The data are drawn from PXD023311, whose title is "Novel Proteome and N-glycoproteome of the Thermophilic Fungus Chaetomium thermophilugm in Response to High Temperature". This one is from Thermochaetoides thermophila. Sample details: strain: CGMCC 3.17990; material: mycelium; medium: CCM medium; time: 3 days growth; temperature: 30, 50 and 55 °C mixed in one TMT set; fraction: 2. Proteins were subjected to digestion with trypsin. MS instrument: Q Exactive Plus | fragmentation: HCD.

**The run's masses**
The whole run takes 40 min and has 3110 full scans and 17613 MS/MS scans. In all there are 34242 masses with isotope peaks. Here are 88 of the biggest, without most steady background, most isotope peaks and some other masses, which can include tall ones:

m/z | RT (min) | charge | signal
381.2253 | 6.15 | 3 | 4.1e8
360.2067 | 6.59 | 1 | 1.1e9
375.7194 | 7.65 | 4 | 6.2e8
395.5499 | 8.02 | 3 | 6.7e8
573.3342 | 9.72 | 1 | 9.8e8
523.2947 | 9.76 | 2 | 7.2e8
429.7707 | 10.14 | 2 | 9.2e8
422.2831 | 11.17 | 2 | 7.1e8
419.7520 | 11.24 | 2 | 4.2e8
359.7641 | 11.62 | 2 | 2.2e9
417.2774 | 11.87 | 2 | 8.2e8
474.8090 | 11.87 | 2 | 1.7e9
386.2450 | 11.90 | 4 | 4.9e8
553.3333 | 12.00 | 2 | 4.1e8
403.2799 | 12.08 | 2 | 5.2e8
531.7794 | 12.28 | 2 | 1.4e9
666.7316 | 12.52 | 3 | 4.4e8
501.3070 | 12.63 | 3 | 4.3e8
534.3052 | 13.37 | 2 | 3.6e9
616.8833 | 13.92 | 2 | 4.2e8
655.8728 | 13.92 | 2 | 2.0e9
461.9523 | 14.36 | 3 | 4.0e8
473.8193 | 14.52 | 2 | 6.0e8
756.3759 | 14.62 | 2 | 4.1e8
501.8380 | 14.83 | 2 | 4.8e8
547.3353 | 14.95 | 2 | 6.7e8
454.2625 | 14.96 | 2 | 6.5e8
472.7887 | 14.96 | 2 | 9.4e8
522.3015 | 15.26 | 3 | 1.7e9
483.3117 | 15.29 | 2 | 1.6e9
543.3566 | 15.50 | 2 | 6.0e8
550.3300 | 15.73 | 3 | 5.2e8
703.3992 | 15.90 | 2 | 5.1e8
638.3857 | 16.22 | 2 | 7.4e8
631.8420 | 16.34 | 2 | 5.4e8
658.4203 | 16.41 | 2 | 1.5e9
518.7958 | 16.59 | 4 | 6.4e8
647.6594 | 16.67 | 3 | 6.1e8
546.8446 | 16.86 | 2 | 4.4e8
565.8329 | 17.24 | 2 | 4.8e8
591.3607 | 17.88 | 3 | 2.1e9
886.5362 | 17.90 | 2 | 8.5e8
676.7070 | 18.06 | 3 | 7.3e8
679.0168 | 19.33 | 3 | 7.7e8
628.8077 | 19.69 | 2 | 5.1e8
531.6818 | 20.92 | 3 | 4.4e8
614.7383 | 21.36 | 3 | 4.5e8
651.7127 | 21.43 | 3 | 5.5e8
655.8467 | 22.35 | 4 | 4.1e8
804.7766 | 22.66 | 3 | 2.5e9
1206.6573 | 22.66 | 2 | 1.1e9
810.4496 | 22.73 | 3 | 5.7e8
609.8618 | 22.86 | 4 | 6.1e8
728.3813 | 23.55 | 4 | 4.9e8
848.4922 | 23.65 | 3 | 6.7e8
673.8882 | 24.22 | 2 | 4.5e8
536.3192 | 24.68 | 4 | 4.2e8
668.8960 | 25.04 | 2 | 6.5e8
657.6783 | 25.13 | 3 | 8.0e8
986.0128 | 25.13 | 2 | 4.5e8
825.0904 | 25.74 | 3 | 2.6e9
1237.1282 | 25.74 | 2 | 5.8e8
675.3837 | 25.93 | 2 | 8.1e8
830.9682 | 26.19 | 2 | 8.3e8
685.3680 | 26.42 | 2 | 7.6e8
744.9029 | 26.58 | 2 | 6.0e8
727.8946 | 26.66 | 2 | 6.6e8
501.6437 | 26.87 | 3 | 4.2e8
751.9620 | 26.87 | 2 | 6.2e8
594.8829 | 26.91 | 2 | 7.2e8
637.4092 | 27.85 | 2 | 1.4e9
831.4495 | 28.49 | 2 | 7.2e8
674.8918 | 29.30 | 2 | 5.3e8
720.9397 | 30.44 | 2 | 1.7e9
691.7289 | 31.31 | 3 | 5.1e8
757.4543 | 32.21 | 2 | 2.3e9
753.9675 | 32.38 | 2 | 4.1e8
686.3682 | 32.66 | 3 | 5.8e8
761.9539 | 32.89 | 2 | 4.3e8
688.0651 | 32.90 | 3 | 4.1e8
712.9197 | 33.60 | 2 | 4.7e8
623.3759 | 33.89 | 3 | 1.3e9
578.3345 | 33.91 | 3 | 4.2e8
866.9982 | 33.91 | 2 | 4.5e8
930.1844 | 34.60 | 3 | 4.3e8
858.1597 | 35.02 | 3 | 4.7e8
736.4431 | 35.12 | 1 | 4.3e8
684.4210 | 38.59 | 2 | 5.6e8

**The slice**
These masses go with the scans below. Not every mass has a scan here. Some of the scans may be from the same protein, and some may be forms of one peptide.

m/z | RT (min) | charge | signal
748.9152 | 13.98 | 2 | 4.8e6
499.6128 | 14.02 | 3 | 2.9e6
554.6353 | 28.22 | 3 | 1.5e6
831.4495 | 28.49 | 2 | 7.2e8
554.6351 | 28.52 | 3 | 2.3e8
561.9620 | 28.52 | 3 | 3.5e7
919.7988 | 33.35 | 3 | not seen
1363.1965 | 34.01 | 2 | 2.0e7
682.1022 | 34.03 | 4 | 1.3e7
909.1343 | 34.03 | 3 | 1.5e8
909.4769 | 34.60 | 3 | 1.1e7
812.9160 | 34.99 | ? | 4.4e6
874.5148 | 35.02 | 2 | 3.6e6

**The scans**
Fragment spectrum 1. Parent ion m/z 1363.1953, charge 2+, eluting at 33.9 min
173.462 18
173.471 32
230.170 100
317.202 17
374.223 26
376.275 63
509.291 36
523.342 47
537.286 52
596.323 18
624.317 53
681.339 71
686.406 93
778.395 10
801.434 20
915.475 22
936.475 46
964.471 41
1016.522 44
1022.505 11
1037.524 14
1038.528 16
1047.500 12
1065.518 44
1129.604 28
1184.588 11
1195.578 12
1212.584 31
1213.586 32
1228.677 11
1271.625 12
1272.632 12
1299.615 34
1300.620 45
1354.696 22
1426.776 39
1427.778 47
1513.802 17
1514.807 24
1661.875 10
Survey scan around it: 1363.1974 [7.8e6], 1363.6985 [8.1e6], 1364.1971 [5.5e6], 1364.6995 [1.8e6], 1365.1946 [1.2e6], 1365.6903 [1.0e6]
Possible peptides:
1. [+229.1629]-SGYSGPWTFSPTVLTNDYFK[+229.1629] (prob. 0.99)
Source protein: Peroxidase (CTHT_0054130, G0SBM7, Chaetomium thermophilum)
Ions assigned:
173.462 18 unknown
173.471 32 unknown
230.170 100 whole tag
317.202 17 b1
374.223 26 b2
376.275 63 y1
509.291 36 a3
523.342 47 y2
537.286 52 b3
596.323 18 a4
624.317 53 b4
681.339 71 b5
686.406 93 y3
778.395 10 b6
801.434 20 y4
915.475 22 y5
936.475 46 a7
964.471 41 b7
1016.522 44 y6
1022.505 11 unknown
1037.524 14 a8
1038.528 16 a8 iso1
1047.500 12 b8-H2O
1065.518 44 b8
1129.604 28 y7
1184.588 11 a9
1195.578 12 unknown
1212.584 31 b9
1213.586 32 b9 iso1
1228.677 11 y8
1271.625 12 a10
1272.632 12 a10 iso1
1299.615 34 b10
1300.620 45 b10 iso1
1354.696 22 unknown
1426.776 39 y10
1427.778 47 y10 iso1
1513.802 17 y11
1514.807 24 y11 iso1
1661.875 10 unknown

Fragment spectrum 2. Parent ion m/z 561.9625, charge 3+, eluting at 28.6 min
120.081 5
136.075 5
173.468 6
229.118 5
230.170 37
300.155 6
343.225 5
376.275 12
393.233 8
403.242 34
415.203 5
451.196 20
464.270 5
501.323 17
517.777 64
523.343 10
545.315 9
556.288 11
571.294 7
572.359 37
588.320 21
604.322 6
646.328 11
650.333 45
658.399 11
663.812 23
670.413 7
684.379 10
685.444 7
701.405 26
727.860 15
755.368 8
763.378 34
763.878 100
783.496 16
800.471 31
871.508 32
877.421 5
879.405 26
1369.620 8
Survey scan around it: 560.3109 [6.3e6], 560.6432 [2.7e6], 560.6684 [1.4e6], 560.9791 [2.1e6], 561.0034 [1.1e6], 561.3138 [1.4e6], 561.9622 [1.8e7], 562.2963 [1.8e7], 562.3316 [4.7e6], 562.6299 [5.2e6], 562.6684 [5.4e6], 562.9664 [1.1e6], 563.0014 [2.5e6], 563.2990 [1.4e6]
Possible peptides:
1. [+229.1629]-YAADNDLFFK[+229.1629] + a sodium ion in place of a proton (+21.982 Da) (site open) (prob. 0.90)
Source protein: Peroxidase (CTHT_0054130, G0SBM7, Chaetomium thermophilum)
Ions assigned:
120.081 5 Imm-F
136.075 5 Imm-Y
173.468 6 unknown
229.118 5 unknown
230.170 37 whole tag
300.155 6 unknown
343.225 5 unknown
376.275 12 y1
393.233 8 b1
403.242 34 unknown
415.203 5 unknown
451.196 20 unknown
464.270 5 b2
501.323 17 unknown
517.777 64 y6 2+
523.343 10 y2
545.315 9 unknown
556.288 11 parent-NH3 3+
571.294 7 unknown
572.359 37 unknown
588.320 21 unknown
604.322 6 unknown
646.328 11 y9 2+
650.333 45 b4
658.399 11 unknown
663.812 23 unknown
670.413 7 y3
684.379 10 unknown
685.444 7 unknown
701.405 26 unknown
727.860 15 unknown
755.368 8 unknown
763.378 34 unknown
763.878 100 unknown
783.496 16 y4
800.471 31 unknown
871.508 32 unknown
877.421 5 unknown
879.405 26 unknown
1369.620 8 unknown

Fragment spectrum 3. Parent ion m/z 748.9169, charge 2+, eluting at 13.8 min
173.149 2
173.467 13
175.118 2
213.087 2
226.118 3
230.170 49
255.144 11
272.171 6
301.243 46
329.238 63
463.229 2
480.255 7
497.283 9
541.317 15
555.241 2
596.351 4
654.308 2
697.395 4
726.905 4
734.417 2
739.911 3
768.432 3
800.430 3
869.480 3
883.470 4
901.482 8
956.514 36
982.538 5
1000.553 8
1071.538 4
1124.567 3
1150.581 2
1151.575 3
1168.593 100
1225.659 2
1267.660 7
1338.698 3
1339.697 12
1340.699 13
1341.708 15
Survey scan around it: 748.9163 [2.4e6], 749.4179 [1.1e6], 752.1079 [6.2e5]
Possible peptides:
1. [+229.1629]-VPDSTATVPQPR (prob. 0.99)
Source protein: GTP-binding protein (CTHT_0024310, G0S5C4, Chaetomium thermophilum)
Ions assigned:
173.149 2 unknown
173.467 13 unknown
175.118 2 y1
213.087 2 int PD
226.118 3 int PQ
230.170 49 whole tag
255.144 11 y2-NH3
272.171 6 y2
301.243 46 a1
329.238 63 b1
463.229 2 unknown
480.255 7 y4-NH3
497.283 9 y4
541.317 15 b3
555.241 2 unknown
596.351 4 y5
654.308 2 unknown
697.395 4 y6
726.905 4 unknown
734.417 2 unknown
739.911 3 parent-H2O 2+
768.432 3 y7
800.430 3 b6
869.480 3 y8
883.470 4 b7-H2O
901.482 8 b7
956.514 36 y9
982.538 5 b8-H2O
1000.553 8 b8
1071.538 4 y10
1124.567 3 unknown
1150.581 2 y11-H2O
1151.575 3 y11-NH3
1168.593 100 y11
1225.659 2 b10
1267.660 7 unknown
1338.698 3 unknown
1339.697 12 unknown
1340.699 13 unknown
1341.708 15 unknown

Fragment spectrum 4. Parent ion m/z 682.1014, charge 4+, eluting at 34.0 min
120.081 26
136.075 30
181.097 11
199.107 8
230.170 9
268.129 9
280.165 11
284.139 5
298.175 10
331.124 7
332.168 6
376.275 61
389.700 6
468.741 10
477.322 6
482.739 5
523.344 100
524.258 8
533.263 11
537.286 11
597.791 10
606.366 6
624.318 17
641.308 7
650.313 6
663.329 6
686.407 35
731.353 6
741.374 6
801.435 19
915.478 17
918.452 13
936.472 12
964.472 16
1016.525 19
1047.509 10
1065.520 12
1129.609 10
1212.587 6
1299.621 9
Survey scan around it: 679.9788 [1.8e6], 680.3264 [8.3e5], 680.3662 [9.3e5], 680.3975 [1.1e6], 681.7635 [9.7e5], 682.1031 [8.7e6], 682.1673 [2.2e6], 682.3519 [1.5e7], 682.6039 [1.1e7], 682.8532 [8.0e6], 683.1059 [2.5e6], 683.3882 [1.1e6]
Same neutral mass as scan 1, at another charge and at about the same time. Shared peaks include scan 1's b10, y1, y2, y3, y4, y5, y6 and y7.
Possible peptides:
1. [+229.1629]-SGYSGPWTFSPTVLTNDYFK[+229.1629] (prob. 0.99)
Source protein: Peroxidase (CTHT_0054130, G0SBM7, Chaetomium thermophilum)
Ions assigned:
120.081 26 Imm-F
136.075 30 Imm-Y
181.097 11 int PT-H2O
199.107 8 int PT
230.170 9 whole tag
268.129 9 unknown
280.165 11 int PTV-H2O
284.139 5 int PW
298.175 10 int PTV
331.124 7 int TND
332.168 6 unknown
376.275 61 y1
389.700 6 unknown
468.741 10 unknown
477.322 6 unknown
482.739 5 unknown
523.344 100 y2
524.258 8 unknown
533.263 11 unknown
537.286 11 b3
597.791 10 unknown
606.366 6 unknown
624.318 17 b4
641.308 7 unknown
650.313 6 unknown
663.329 6 b5-H2O
686.407 35 y3
731.353 6 unknown
741.374 6 unknown
801.435 19 y4
915.478 17 y5
918.452 13 unknown
936.472 12 a7
964.472 16 b7
1016.525 19 y6
1047.509 10 b8-H2O
1065.520 12 b8
1129.609 10 y7
1212.587 6 b9
1299.621 9 b10

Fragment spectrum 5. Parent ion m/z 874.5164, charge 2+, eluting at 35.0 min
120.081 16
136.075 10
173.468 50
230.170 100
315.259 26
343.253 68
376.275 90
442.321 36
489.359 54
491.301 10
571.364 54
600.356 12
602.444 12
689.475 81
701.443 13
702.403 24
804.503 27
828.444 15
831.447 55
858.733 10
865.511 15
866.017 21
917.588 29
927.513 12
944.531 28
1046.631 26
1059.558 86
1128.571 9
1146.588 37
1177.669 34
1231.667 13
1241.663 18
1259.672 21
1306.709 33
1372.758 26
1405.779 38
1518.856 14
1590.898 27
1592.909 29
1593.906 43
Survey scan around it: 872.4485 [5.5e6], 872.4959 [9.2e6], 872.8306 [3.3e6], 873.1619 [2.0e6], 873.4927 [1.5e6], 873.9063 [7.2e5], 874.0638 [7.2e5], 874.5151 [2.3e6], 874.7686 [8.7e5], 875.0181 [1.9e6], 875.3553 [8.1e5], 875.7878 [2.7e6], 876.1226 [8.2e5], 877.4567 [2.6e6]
Possible peptides:
1. [+229.1629]-LVEMELDSILK[+229.1629] (prob. 0.99)
Source protein: Disulfide oxidoreductase-like protein (CTHT_0009100, G0S083, Chaetomium thermophilum)
Ions assigned:
120.081 16 unknown
136.075 10 unknown
173.468 50 unknown
230.170 100 whole tag
315.259 26 a1
343.253 68 b1
376.275 90 y1
442.321 36 b2
489.359 54 y2
491.301 10 unknown
571.364 54 b3
600.356 12 unknown
602.444 12 y3
689.475 81 y4
701.443 13 unknown
702.403 24 b4
804.503 27 y5
828.444 15 unknown
831.447 55 b5
858.733 10 unknown
865.511 15 parent-H2O 2+
866.017 21 parent-H2O 2+ iso1
917.588 29 y6
927.513 12 unknown
944.531 28 b6
1046.631 26 y7
1059.558 86 b7
1128.571 9 b8-H2O
1146.588 37 b8
1177.669 34 y8
1231.667 13 unknown
1241.663 18 b9-H2O
1259.672 21 b9
1306.709 33 y9
1372.758 26 b10
1405.779 38 y10
1518.856 14 unknown
1590.898 27 unknown
1592.909 29 unknown
1593.906 43 unknown

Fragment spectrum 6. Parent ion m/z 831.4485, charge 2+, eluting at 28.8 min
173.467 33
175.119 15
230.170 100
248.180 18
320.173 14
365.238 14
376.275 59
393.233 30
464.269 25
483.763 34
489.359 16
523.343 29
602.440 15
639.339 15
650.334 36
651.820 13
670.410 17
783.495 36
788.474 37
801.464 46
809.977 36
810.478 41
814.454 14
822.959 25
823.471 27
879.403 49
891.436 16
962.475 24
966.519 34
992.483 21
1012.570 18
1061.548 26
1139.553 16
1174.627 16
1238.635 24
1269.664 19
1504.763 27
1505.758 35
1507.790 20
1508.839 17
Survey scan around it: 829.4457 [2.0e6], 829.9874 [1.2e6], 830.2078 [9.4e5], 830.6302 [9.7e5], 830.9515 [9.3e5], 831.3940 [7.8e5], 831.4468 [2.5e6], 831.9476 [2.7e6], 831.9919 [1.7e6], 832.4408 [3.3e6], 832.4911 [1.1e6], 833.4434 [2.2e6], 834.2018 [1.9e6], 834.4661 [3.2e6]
Compared with scan 2, this peptide measures about 21.98 Da lighter. Recurring here: scan 2's b1, b2, b4, y1, y2, y3 and y4.
Possible peptides:
1. [+229.1629]-YAADNDLFFK[+229.1629] (prob. 0.99)
Source protein: Peroxidase (CTHT_0054130, G0SBM7, Chaetomium thermophilum)
Ions assigned:
173.467 33 unknown
175.119 15 unknown
230.170 100 whole tag
248.180 18 unknown
320.173 14 unknown
365.238 14 a1
376.275 59 y1
393.233 30 b1
464.269 25 b2
483.763 34 unknown
489.359 16 unknown
523.343 29 y2
602.440 15 unknown
639.339 15 unknown
650.334 36 b4
651.820 13 unknown
670.410 17 y3
783.495 36 y4
788.474 37 unknown
801.464 46 unknown
809.977 36 unknown
810.478 41 unknown
814.454 14 unknown
822.959 25 unknown
823.471 27 unknown
879.403 49 b6
891.436 16 unknown
962.475 24 unknown
966.519 34 unknown
992.483 21 b7
1012.570 18 y6
1061.548 26 unknown
1139.553 16 b8
1174.627 16 unknown
1238.635 24 unknown
1269.664 19 y9
1504.763 27 unknown
1505.758 35 unknown
1507.790 20 unknown
1508.839 17 unknown

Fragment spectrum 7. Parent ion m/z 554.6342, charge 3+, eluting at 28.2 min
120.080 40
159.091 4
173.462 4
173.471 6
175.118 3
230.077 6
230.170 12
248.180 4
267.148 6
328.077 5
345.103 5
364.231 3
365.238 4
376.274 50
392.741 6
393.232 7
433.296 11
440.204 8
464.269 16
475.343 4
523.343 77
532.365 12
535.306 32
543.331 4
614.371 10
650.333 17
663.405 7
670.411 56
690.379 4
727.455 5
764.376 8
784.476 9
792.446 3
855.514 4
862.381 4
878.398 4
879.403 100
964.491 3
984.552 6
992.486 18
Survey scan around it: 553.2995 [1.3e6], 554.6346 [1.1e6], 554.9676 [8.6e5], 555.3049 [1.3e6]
Same neutral mass as scan 6, at another charge. Recurring here: scan 6's b1, b2, b4, b6, b7, y1, y2 and y3.
Possible peptides:
1. [+229.1629]-YAADNDLFFK[+229.1629] (prob. 0.99)
Source protein: Peroxidase (CTHT_0054130, G0SBM7, Chaetomium thermophilum)
Ions assigned:
120.080 40 Imm-F
159.091 4 unknown
173.462 4 unknown
173.471 6 unknown
175.118 3 unknown
230.077 6 int DN
230.170 12 whole tag
248.180 4 unknown
267.148 6 unknown
328.077 5 unknown
345.103 5 int DND
364.231 3 unknown
365.238 4 a1
376.274 50 y1
392.741 6 unknown
393.232 7 b1
433.296 11 unknown
440.204 8 unknown
464.269 16 b2
475.343 4 unknown
523.343 77 y2
532.365 12 unknown
535.306 32 b3
543.331 4 unknown
614.371 10 unknown
650.333 17 b4
663.405 7 unknown
670.411 56 y3
690.379 4 unknown
727.455 5 unknown
764.376 8 b5
784.476 9 unknown
792.446 3 unknown
855.514 4 unknown
862.381 4 b6-NH3
878.398 4 unknown
879.403 100 b6
964.491 3 a7
984.552 6 unknown
992.486 18 b7

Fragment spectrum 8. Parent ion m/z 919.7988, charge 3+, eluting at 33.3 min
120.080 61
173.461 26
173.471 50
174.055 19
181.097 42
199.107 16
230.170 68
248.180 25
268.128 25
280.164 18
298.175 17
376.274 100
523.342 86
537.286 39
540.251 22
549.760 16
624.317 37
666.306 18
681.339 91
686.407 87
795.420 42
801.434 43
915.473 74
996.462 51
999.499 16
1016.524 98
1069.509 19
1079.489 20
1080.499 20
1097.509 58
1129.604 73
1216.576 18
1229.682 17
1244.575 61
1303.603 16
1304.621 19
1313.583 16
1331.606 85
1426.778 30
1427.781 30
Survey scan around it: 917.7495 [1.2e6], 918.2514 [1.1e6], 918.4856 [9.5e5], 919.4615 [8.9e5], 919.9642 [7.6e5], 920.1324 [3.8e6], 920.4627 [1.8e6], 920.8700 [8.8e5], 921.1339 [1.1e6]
Against scan 4, the neutral mass is about 32.00 Da heavier. Shared peaks include that scan's b4, y1, y2, y3, y4, y5, y6 and y7. Shifted by that mass: that scan's b7 to 996.462, b8 to 1097.509, b9 to 1244.575, b10 to 1331.606.
Possible peptides:
1. [+229.1629]-SGYSGPW[+31.9898]TFSPTVLTNDYFK[+229.1629] (prob. 0.90)
Source protein: Peroxidase (CTHT_0054130, G0SBM7, Chaetomium thermophilum)
Ions assigned:
120.080 61 Imm-F
173.461 26 unknown
173.471 50 unknown
174.055 19 unknown
181.097 42 int PT-H2O
199.107 16 int PT
230.170 68 whole tag
248.180 25 unknown
268.128 25 unknown
280.164 18 int PTV-H2O
298.175 17 int PTV
376.274 100 y1
523.342 86 y2
537.286 39 b3
540.251 22 unknown
549.760 16 unknown
624.317 37 b4
666.306 18 unknown
681.339 91 b5
686.407 87 y3
795.420 42 unknown
801.434 43 y4
915.473 74 y5
996.462 51 b7
999.499 16 y6-NH3
1016.524 98 y6
1069.509 19 a8
1079.489 20 b8-H2O
1080.499 20 b8-H2O iso1
1097.509 58 b8
1129.604 73 y7
1216.576 18 a9
1229.682 17 unknown
1244.575 61 b9
1303.603 16 unknown
1304.621 19 unknown
1313.583 16 unknown
1331.606 85 b10
1426.778 30 y10
1427.781 30 y10 iso1

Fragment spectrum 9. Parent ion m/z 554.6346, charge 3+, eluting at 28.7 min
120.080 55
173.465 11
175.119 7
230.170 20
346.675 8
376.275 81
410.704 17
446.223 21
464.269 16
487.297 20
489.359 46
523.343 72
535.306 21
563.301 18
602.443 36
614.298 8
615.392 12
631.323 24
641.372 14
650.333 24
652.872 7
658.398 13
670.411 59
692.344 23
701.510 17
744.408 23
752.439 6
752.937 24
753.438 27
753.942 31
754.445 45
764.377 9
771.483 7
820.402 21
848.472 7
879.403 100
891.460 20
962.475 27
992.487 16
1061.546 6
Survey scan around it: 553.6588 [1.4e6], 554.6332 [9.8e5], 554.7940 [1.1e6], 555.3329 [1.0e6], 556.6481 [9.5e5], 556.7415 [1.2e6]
Same neutral mass as scan 6, in a different charge state and at about the same time. Shared peaks include scan 6's b2, b4, b6, b7, y1, y2 and y3.
Possible peptides:
1. [+229.1629]-YAADNDLFFK[+229.1629] (prob. 0.99)
Source protein: Peroxidase (CTHT_0054130, G0SBM7, Chaetomium thermophilum)
Ions assigned:
120.080 55 Imm-F
173.465 11 unknown
175.119 7 unknown
230.170 20 whole tag
346.675 8 unknown
376.275 81 y1
410.704 17 unknown
446.223 21 unknown
464.269 16 b2
487.297 20 unknown
489.359 46 unknown
523.343 72 y2
535.306 21 b3
563.301 18 unknown
602.443 36 unknown
614.298 8 unknown
615.392 12 unknown
631.323 24 unknown
641.372 14 unknown
650.333 24 b4
652.872 7 unknown
658.398 13 unknown
670.411 59 y3
692.344 23 unknown
701.510 17 unknown
744.408 23 unknown
752.439 6 unknown
752.937 24 unknown
753.438 27 unknown
753.942 31 unknown
754.445 45 unknown
764.377 9 b5
771.483 7 unknown
820.402 21 unknown
848.472 7 unknown
879.403 100 b6
891.460 20 unknown
962.475 27 unknown
992.487 16 b7
1061.546 6 unknown

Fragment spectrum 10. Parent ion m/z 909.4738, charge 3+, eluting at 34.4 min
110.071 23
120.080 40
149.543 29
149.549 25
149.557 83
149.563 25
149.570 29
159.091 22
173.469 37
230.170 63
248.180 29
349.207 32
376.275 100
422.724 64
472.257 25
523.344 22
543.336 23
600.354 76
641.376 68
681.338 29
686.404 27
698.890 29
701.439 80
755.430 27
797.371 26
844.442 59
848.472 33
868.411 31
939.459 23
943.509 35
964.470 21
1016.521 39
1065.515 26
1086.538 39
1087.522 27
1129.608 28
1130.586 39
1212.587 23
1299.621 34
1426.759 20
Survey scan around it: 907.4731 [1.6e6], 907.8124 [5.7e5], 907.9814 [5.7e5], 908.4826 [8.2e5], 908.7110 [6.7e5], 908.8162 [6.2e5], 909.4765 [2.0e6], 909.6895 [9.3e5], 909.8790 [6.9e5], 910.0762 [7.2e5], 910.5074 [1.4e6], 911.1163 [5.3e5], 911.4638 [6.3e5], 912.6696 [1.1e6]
Possible peptides:
1. [+229.1629]-SGYSGPWTFSPTVLTNDYFK[+229.1629] isolated at M+1 (prob. 0.90)
Source protein: Peroxidase (CTHT_0054130, G0SBM7, Chaetomium thermophilum)
Ions assigned:
110.071 23 unknown
120.080 40 Imm-F
149.543 29 unknown
149.549 25 unknown
149.557 83 unknown
149.563 25 unknown
149.570 29 unknown
159.091 22 Imm-W
173.469 37 unknown
230.170 63 whole tag
248.180 29 unknown
349.207 32 unknown
376.275 100 y1
422.724 64 unknown
472.257 25 unknown
523.344 22 y2
543.336 23 unknown
600.354 76 unknown
641.376 68 unknown
681.338 29 b5
686.404 27 y3
698.890 29 unknown
701.439 80 unknown
755.430 27 unknown
797.371 26 unknown
844.442 59 unknown
848.472 33 unknown
868.411 31 unknown
939.459 23 unknown
943.509 35 unknown
964.470 21 b7
1016.521 39 y6
1065.515 26 b8
1086.538 39 y17-NH3 2+
1087.522 27 unknown
1129.608 28 y7
1130.586 39 unknown
1212.587 23 b9
1299.621 34 b10
1426.759 20 unknown

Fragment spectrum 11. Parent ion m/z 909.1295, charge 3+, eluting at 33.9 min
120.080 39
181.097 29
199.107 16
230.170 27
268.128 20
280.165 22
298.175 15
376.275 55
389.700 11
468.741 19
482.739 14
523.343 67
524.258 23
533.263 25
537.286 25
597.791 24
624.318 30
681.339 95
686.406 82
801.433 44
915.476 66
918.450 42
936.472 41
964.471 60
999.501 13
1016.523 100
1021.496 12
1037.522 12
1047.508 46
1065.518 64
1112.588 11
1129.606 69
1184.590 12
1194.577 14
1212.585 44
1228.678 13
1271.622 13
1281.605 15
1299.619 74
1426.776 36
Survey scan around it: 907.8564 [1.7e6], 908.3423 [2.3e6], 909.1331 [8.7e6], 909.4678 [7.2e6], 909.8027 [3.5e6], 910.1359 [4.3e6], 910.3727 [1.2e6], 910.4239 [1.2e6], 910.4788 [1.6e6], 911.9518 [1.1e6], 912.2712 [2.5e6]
The same neutral mass as scan 1, at another charge and at about the same time. Recurring here: that scan's y2, y3, y4, y5, y6, y7, y8 and y10.
Possible peptides:
1. [+229.1629]-SGYSGPWTFSPTVLTNDYFK[+229.1629] (prob. 0.99)
Source protein: Peroxidase (CTHT_0054130, G0SBM7, Chaetomium thermophilum)
Ions assigned:
120.080 39 Imm-F
181.097 29 int PT-H2O
199.107 16 int PT
230.170 27 whole tag
268.128 20 unknown
280.165 22 int PTV-H2O
298.175 15 int PTV
376.275 55 y1
389.700 11 unknown
468.741 19 unknown
482.739 14 unknown
523.343 67 y2
524.258 23 unknown
533.263 25 unknown
537.286 25 b3
597.791 24 unknown
624.318 30 b4
681.339 95 b5
686.406 82 y3
801.433 44 y4
915.476 66 y5
918.450 42 unknown
936.472 41 a7
964.471 60 b7
999.501 13 y6-NH3
1016.523 100 y6
1021.496 12 unknown
1037.522 12 a8
1047.508 46 b8-H2O
1065.518 64 b8
1112.588 11 y7-NH3
1129.606 69 y7
1184.590 12 a9
1194.577 14 b9-H2O
1212.585 44 b9
1228.678 13 y8
1271.622 13 a10
1281.605 15 b10-H2O
1299.619 74 b10
1426.776 36 y10

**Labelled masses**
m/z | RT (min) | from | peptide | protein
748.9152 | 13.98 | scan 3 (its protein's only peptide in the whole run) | [+229.1629]-VPDSTATVPQPR | GTP-binding protein (G0S5C4) (rests on one peptide)
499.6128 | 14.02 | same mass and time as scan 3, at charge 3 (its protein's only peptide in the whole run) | [+229.1629]-VPDSTATVPQPR | GTP-binding protein (G0S5C4) (rests on one peptide)
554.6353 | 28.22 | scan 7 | [+229.1629]-YAADNDLFFK[+229.1629] | Peroxidase (G0SBM7)
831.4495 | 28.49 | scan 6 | [+229.1629]-YAADNDLFFK[+229.1629] | Peroxidase (G0SBM7)
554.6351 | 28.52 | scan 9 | [+229.1629]-YAADNDLFFK[+229.1629] | Peroxidase (G0SBM7)
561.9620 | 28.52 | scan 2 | [+229.1629]-YAADNDLFFK[+229.1629] and a sodium ion in place of a proton (+21.982 Da), position not fixed by the fragments | Peroxidase (G0SBM7)
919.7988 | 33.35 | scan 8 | [+229.1629]-SGYSGPW[+31.9898]TFSPTVLTNDYFK[+229.1629] | Peroxidase (G0SBM7)
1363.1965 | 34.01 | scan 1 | [+229.1629]-SGYSGPWTFSPTVLTNDYFK[+229.1629] | Peroxidase (G0SBM7)
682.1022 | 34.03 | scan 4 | [+229.1629]-SGYSGPWTFSPTVLTNDYFK[+229.1629] | Peroxidase (G0SBM7)
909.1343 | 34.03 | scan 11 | [+229.1629]-SGYSGPWTFSPTVLTNDYFK[+229.1629] | Peroxidase (G0SBM7)
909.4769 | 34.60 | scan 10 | [+229.1629]-SGYSGPWTFSPTVLTNDYFK[+229.1629] isolated at M+1 | Peroxidase (G0SBM7)
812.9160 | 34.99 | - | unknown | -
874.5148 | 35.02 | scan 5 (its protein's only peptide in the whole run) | [+229.1629]-LVEMELDSILK[+229.1629] | Disulfide oxidoreductase-like protein (G0S083) (rests on one peptide)

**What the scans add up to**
- Scans 1, 2, 4, 6, 7, 8, 9, 10 and 11: 2 peptides of Peroxidase (CTHT_0054130, G0SBM7, Chaetomium thermophilum). These scans cover residues 249-268 and 316-325 of its 355 residues.